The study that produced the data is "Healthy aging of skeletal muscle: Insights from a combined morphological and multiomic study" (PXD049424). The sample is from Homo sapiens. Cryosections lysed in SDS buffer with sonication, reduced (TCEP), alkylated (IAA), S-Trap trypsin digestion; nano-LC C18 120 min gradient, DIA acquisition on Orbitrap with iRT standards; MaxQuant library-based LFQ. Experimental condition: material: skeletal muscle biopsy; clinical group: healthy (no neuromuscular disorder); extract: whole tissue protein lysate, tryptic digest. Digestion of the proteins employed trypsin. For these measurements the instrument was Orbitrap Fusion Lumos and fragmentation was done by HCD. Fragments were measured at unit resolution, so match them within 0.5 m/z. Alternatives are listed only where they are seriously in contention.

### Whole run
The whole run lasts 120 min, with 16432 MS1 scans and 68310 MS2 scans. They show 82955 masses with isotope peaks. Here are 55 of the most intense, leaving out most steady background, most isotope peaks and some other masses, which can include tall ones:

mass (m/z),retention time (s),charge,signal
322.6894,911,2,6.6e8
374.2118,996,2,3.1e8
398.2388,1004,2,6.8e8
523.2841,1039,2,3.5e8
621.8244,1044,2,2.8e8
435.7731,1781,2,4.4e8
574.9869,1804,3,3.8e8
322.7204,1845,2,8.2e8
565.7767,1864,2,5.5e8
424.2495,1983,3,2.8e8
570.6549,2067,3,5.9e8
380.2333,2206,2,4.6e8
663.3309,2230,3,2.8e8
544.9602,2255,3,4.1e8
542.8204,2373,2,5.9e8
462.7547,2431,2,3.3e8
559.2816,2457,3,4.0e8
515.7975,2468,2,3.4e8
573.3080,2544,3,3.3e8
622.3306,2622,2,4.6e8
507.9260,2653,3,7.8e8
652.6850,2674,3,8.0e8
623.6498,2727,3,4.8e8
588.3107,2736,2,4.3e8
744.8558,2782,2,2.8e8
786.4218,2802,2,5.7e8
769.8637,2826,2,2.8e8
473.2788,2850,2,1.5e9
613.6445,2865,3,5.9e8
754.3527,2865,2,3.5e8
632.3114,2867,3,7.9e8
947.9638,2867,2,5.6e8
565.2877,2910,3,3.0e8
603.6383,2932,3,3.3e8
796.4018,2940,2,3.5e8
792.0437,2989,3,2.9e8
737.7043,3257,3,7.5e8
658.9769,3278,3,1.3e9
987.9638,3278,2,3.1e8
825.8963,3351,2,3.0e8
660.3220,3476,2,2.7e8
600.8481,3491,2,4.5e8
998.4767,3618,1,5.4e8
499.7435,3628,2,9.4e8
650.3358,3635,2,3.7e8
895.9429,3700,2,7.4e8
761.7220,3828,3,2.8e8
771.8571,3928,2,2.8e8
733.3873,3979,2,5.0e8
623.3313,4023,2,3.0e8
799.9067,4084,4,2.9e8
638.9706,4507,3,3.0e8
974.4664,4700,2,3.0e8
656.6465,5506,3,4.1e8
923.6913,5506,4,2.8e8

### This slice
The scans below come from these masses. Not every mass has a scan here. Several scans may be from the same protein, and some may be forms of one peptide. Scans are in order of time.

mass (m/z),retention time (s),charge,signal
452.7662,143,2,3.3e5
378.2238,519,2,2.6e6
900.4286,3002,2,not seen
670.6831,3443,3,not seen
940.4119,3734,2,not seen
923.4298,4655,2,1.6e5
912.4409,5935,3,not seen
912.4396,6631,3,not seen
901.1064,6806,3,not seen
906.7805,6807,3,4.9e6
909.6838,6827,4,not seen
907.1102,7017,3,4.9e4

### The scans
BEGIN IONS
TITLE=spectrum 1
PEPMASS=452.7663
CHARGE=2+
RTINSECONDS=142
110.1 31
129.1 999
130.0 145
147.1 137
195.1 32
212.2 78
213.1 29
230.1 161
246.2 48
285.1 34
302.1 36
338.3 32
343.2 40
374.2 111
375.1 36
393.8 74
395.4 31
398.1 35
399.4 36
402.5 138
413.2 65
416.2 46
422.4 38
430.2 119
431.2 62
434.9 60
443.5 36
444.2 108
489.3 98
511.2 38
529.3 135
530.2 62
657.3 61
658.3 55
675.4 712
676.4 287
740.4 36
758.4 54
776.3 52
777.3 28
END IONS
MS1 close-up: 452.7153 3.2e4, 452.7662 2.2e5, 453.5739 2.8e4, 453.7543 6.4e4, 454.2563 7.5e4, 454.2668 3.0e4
Likeliest peptide: TKWDKVK
Confidence in the match: 0.99
Protein: Alpha-actinin-2 (ACTN2, P35609)
Annotated peaks: 129.1 y1-H2O | 675.4 y5 | 676.4 y5 iso1 | 230.1 b2 | 402.5 y6 2+ | 147.1 y1 | 374.2 y3 | 489.3 y4 | 212.2 b2-H2O | 657.3 y5-H2O | 758.4 b6 | 246.2 y2 | 416.2 b3 | 375.1 y3 iso1 | 740.4 b6-H2O | 398.1 b3-H2O | 338.3 y5 2+

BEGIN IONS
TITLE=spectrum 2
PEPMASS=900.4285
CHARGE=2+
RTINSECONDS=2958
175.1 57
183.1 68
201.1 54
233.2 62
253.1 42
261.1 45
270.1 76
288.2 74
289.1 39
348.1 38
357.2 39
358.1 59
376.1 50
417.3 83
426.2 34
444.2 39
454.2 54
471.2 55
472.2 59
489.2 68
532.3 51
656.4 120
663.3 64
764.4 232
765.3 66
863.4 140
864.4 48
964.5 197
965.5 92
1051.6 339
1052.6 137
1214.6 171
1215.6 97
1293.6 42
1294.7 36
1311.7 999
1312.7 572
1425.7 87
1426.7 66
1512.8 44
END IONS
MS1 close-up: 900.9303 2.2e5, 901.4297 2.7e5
Likeliest peptide: ISSSNPYSTVTMDELR
Confidence in the match: 0.99
Protein: Alpha-actinin-2 (ACTN2, P35609)
Annotated peaks: 1311.7 y11 | 1312.7 y11 iso1 | 1051.6 y9 | 764.4 y6 | 964.5 y8 | 1214.6 y10 | 863.4 y7 | 1052.6 y9 iso1 | 656.4 y11 2+ | 1215.6 y10 iso1 | 965.5 y8 iso1 | 1425.7 y12 | 417.3 y3 | 270.1 b3-H2O | 489.2 b5 | 183.1 b2-H2O | 765.3 y6 iso1 | 1426.7 y12 iso1 | 663.3 y5 | 472.2 b5-NH3 | 358.1 b4-NH3 | 175.1 y1 | 471.2 b5-H2O | 201.1 b2 | 532.3 y4 | 864.4 y7 iso1 | 1293.6 y11-H2O | 357.2 b4-H2O

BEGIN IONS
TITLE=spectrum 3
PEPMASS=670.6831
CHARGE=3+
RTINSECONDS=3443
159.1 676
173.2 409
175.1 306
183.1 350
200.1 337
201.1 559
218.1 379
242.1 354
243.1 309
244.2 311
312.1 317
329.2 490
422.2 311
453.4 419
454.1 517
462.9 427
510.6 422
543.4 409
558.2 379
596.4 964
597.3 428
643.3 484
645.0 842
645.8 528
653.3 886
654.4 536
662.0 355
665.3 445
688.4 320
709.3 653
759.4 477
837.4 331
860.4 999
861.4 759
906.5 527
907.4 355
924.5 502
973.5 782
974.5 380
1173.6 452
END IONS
Likeliest peptide: HSIEEIQSLITAHEQFK
Confidence in the match: 0.99
Protein: Alpha-actinin-2 (ACTN2, P35609)
Annotated peaks: 860.4 y7 | 596.4 b5 or y15 3+ | 973.5 y8 | 709.3 b6 | 924.5 b8 | 759.4 y6 | 1173.6 y10 | 462.9 b8 2+ | 974.5 y8 iso1 | 662.0 b12 2+ | 837.4 b7 | 688.4 y5 | 422.2 y3

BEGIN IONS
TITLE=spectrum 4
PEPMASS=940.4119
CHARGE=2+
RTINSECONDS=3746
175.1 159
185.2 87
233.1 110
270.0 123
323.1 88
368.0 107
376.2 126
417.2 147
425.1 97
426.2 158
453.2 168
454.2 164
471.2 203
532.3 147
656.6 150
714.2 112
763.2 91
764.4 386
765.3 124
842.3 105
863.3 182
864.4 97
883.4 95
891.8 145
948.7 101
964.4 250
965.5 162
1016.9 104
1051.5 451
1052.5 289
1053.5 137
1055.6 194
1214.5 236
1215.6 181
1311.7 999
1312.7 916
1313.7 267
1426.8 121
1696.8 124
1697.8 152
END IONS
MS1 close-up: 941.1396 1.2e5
Likeliest peptide: IS[+79.9663]SSNPYSTVTMDELR
Confidence in the match: 0.45
Alternative assignments: ISS[+79.9663]SNPYSTVTMDELR (confidence 0.45); ISSS[+79.9663]NPYSTVTMDELR (confidence 0.05)
Too few site-determining ions to place the modification firmly.
Protein: Alpha-actinin-2 (ACTN2, P35609)
Annotated peaks for the leading candidate: 1311.7 y11 | 1312.7 y11 iso1 | 1051.5 y9 | 764.4 y6 | 1052.5 y9 iso1 | 964.4 y8 | 1214.5 y10 | 471.2 b5-H3PO4 | 863.3 y7 | 1215.6 y10 iso1 | 965.5 y8 iso1 | 175.1 y1 | 656.6 y11 2+ | 417.2 y3 | 532.3 y4 | 891.8 parent-H3PO4 2+ | 765.3 y6 iso1 | 270.0 b3-H3PO4 | 368.0 b3 | 864.4 y7 iso1

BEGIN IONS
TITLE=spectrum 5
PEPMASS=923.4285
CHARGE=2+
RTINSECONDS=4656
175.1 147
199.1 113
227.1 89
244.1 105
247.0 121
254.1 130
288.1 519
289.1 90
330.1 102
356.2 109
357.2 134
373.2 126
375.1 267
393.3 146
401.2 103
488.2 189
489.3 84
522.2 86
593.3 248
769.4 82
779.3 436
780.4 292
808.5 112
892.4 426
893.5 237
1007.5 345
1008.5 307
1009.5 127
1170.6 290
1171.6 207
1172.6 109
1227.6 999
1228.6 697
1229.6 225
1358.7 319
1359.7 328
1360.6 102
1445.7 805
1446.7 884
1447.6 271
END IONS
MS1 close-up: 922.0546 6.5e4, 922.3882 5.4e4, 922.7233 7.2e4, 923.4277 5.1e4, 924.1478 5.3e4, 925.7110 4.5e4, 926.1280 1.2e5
Likeliest peptide: ACLISMGYDLGEAEFAR
Confidence in the match: 0.90
Protein: Alpha-actinin-2 (ACTN2, P35609)
Annotated peaks: 1227.6 y11 | 1446.7 y13 iso1 | 1445.7 y13 | 1228.6 y11 iso1 | 288.1 b3 | 779.3 y7 | 892.4 y8 | 1007.5 y9 | 1359.7 y12 iso1 | 1358.7 y12 | 1170.6 y10 | 593.3 y5 | 893.5 y8 iso1 | 1171.6 y10 iso1 | 488.2 b5 | 175.1 b2 or y1 | 393.3 y3 | 373.2 a4 | 401.2 b4 | 522.2 y4 | 489.3 b5 iso1

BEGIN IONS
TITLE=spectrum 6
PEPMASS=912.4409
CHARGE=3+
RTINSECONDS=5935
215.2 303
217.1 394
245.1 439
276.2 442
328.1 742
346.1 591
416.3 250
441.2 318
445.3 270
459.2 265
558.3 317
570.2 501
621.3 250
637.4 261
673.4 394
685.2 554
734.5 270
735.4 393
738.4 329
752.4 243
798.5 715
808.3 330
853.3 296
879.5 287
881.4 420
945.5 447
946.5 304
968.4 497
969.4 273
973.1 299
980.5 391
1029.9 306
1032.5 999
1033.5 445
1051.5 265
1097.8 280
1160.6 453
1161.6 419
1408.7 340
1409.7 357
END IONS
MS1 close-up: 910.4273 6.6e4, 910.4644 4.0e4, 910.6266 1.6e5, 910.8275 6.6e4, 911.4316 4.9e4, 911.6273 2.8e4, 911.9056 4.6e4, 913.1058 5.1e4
Likeliest peptide: IMTLVDPN[+0.9840]GQGTVTFQSFIDFM[+15.9949]TR
Confidence in the match: 0.45
Alternative assignments: IMTLVDPNGQGTVTFQ[+0.9840]SFIDFM[+15.9949]TR (confidence 0.25); IMTLVDPNGQ[+0.9840]GTVTFQSFIDFM[+15.9949]TR (confidence 0.05); none of these (confidence 0.25)
Too few site-determining ions to place the modification firmly.
Protein: Alpha-actinin-2 (ACTN2, P35609), if the peptide is right
Annotated peaks for the leading candidate: 1032.5 y8 | 328.1 b3-H2O | 798.5 y6 | 346.1 b3 | 685.2 y5 | 570.2 y4 | 1160.6 y9 | 945.5 y7 | 1033.5 y8 iso1 | 276.2 y2 | 245.1 b2 | 1161.6 y9 iso1 | 673.4 b6 | 217.1 a2 | 1409.7 y11 iso1 | 1408.7 y11 | 558.3 b5 | 946.5 y7 iso1 | 459.2 b4 | 752.4 b7-H2O

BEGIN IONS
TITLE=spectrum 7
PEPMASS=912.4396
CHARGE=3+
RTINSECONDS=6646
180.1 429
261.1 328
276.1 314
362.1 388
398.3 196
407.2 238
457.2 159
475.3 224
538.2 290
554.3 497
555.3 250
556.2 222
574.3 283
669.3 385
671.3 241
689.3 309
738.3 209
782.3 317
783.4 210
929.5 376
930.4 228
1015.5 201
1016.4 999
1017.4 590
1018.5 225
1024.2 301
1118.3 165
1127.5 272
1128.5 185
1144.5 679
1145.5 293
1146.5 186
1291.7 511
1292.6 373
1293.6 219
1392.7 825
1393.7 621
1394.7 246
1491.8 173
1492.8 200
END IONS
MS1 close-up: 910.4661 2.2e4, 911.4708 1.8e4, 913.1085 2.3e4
Likeliest peptide: IM[+15.9949]TLVDPN[+0.9840]GQGTVTFQSFIDFMTR
Confidence in the match: 0.65
Alternative assignments: IM[+15.9949]TLVDPNGQ[+0.9840]GTVTFQSFIDFMTR (confidence 0.10); IM[+15.9949]TLVDPNGQGTVTFQ[+0.9840]SFIDFMTR (confidence 0.05); none of these (confidence 0.20)
Too few site-determining ions to place the modification firmly.
Protein: Alpha-actinin-2 (ACTN2, P35609), if the peptide is right
Annotated peaks for the leading candidate: 1016.4 y8 | 1392.7 y11 | 1144.5 y9 | 1393.7 y11 iso1 | 1017.4 y8 iso1 | 1291.7 y10 | 554.3 y4 | 362.1 b3 | 669.3 y5 | 929.5 y7 | 1292.6 y10 iso1 | 261.1 b2 | 782.3 y6 | 276.1 y2 | 689.3 b6 | 1024.2 y18 2+ | 1145.5 y9 iso1 | 574.3 b5 | 1127.5 y9-NH3 | 671.3 b6-H2O | 407.2 y3 | 930.4 y7 iso1 | 475.3 b4 | 1492.8 y12 iso1 | 1128.5 y9-NH3 iso1 | 1491.8 y12 | 457.2 b4-H2O

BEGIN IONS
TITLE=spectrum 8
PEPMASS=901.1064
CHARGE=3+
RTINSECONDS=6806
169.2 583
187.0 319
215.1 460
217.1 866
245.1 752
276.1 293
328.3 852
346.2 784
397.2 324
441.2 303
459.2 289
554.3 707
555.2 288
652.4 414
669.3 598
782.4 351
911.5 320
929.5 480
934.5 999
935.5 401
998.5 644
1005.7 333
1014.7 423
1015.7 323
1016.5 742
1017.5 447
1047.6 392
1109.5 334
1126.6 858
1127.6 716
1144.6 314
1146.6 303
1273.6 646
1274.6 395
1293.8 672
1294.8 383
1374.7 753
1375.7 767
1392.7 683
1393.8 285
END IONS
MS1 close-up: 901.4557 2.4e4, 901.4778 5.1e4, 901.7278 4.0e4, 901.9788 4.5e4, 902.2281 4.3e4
Likeliest peptide: IMTLVDPN[-17.0265]GQGTVTFQSFIDFMTR
Confidence in the match: 0.35
Alternative assignments: IMTLVDPNGQ[-17.0265]GTVTFQSFIDFMTR (confidence 0.25); IMTLVDPNGQGTVTFQ[-17.0265]SFIDFMTR (confidence 0.05); none of these (confidence 0.35)
Too few site-determining ions to place the modification firmly.
Protein: Alpha-actinin-2 (ACTN2, P35609), if the peptide is right
Annotated peaks for the leading candidate: 217.1 a2 | 346.2 b3 | 245.1 b2 | 1016.5 y8 | 554.3 y4 | 1392.7 y11 | 669.3 y5 | 929.5 y7 | 1017.5 y8 iso1 | 782.4 y6 | 1109.5 b11 | 1144.6 y9 | 276.1 y2 | 459.2 b4 | 555.2 y4 iso1 | 1393.8 y11 iso1

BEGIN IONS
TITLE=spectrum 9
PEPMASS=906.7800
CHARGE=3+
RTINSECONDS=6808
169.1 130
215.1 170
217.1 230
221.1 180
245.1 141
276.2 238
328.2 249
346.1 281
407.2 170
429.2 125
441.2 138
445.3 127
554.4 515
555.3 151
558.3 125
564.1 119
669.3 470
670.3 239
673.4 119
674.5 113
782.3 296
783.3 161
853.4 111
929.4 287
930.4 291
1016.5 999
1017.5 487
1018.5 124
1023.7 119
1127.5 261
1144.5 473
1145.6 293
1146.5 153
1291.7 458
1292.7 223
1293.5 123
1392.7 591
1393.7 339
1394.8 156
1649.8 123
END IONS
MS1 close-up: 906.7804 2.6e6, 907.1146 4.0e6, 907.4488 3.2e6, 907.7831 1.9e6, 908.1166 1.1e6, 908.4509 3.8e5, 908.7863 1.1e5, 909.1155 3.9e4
Likeliest peptide: IMTLVDPNGQGTVTFQSFIDFMTR
Confidence in the match: 0.99
Protein: Alpha-actinin-2 (ACTN2, P35609)
Annotated peaks: 1016.5 y8 | 1392.7 y11 | 554.4 y4 | 1017.5 y8 iso1 | 1144.5 y9 | 669.3 y5 | 1291.7 y10 | 1393.7 y11 iso1 | 782.3 y6 | 1145.6 y9 iso1 | 929.4 y7 | 346.1 b3 | 1127.5 y9-NH3 | 328.2 b3-H2O | 670.3 y5 iso1 | 276.2 y2 | 217.1 a2 | 1292.7 y10 iso1 | 407.2 y3 | 783.3 y6 iso1 | 555.3 y4 iso1 | 245.1 b2 | 441.2 b4-H2O | 558.3 b5 | 1649.8 y14 | 673.4 b6 | 1023.7 y18 2+

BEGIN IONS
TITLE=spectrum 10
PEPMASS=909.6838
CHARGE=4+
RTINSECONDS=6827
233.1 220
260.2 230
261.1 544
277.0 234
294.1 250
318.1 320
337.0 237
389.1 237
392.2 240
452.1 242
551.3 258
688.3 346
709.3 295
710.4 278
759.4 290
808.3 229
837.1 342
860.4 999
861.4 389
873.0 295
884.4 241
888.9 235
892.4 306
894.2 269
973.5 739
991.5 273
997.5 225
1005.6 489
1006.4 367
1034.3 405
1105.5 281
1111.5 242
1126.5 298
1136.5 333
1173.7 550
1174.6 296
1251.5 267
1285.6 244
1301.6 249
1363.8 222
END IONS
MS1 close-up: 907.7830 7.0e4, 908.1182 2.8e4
Against scan 3, the neutral mass is about 1625.68 Da heavier. Shared peaks include scan 3's y5, y6, y7, y8 and y10.
Likeliest peptide: MEGAM[+15.9949]EDLQDMFIVHSIEEIQSLITAHEQFK
Confidence in the match: 0.85
Alternative assignments: MEGAMEDLQDM[+15.9949]FIVHSIEEIQSLITAHEQFK (confidence 0.10)
Too few site-determining ions to place the modification firmly.
Protein: Alpha-actinin-2 (ACTN2, P35609)
Annotated peaks for the leading candidate: 860.4 y7 | 973.5 y8 | 1173.7 y10 | 261.1 b2 | 1005.6 y17 2+ | 1034.3 y26 3+ | 861.4 y7 iso1 | 688.3 y5 | 837.1 y14 2+ | 1136.5 b10 | 318.1 b3 | 1174.6 y10 iso1 | 759.4 y6 | 991.5 y25 3+ | 551.3 y4 | 294.1 y2 | 1301.6 y11 | 1111.5 b19 2+ or y19 2+ | 884.4 y15-H2O 2+ | 389.1 b4 | 277.0 y2-NH3 | 233.1 a2

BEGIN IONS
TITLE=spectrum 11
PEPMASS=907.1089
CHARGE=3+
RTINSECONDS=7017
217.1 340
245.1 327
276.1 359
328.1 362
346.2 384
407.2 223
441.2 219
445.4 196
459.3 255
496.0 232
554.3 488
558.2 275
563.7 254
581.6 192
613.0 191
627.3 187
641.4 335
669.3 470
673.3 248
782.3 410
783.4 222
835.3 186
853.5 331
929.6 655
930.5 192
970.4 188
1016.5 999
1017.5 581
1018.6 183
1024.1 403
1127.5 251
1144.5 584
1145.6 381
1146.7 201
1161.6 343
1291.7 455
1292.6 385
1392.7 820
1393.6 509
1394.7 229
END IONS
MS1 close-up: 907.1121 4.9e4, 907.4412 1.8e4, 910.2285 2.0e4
Compared with scan 9, this peptide measures about 0.99 Da heavier. Recurring here: that scan's y5, y6, y7, y8, y9, y10, y11 and y18 2+.
Likeliest peptide: IMTLVDPN[+0.9840]GQGTVTFQSFIDFMTR
Confidence in the match: 0.55
Alternative assignments: IMTLVDPNGQGTVTFQ[+0.9840]SFIDFMTR (confidence 0.25); IMTLVDPNGQ[+0.9840]GTVTFQSFIDFMTR (confidence 0.05); IMTLVDPNGQGTVTFQSFIDFMTR with an M+1 precursor (confidence 0.05)
Protein: Alpha-actinin-2 (ACTN2, P35609)
Annotated peaks for the leading candidate: 1016.5 y8 | 1392.7 y11 | 929.6 y7 | 1144.5 y9 | 1017.5 y8 iso1 | 1393.6 y11 iso1 | 554.3 y4 | 669.3 y5 | 1291.7 y10 | 782.3 y6 | 1024.1 y18 2+ | 1292.6 y10 iso1 | 346.2 b3 | 1145.6 y9 iso1 | 328.1 b3-H2O | 276.1 y2 | 217.1 a2 | 245.1 b2 | 558.2 b5 | 459.3 b4 | 1127.5 b11 | 673.3 b6 | 407.2 y3 | 783.4 y6 iso1 | 441.2 b4-H2O | 930.5 y7 iso1

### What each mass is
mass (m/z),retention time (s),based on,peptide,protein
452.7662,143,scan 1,TKWDKVK,ACTN2
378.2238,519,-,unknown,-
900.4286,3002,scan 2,ISSSNPYSTVTMDELR,ACTN2
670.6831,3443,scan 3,HSIEEIQSLITAHEQFK,ACTN2
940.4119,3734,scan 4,IS[+79.9663]SSNPYSTVTMDELR (site uncertain),ACTN2
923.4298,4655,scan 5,ACLISMGYDLGEAEFAR,ACTN2
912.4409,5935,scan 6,IMTLVDPN[+0.9840]GQGTVTFQSFIDFM[+15.9949]TR (only a guess),"ACTN2, if the peptide is right"
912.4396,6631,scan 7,IM[+15.9949]TLVDPN[+0.9840]GQGTVTFQSFIDFMTR (uncertain),"ACTN2, if the peptide is right"
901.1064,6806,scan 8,IMTLVDPN[-17.0265]GQGTVTFQSFIDFMTR (only a guess),"ACTN2, if the peptide is right"
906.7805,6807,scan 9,IMTLVDPNGQGTVTFQSFIDFMTR,ACTN2
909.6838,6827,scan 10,MEGAM[+15.9949]EDLQDMFIVHSIEEIQSLITAHEQFK (site uncertain),ACTN2
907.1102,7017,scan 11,IMTLVDPN[+0.9840]GQGTVTFQSFIDFMTR (modification uncertain),ACTN2

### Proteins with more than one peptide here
- Scans 1, 2, 3, 4, 5, 9, 10 and 11: 6 peptides of Alpha-actinin-2 (ACTN2, P35609). These scans cover residues 532-562, 593-615 and 780-820 of its 894 residues. Scans 6, 7 and 8 may belong here too.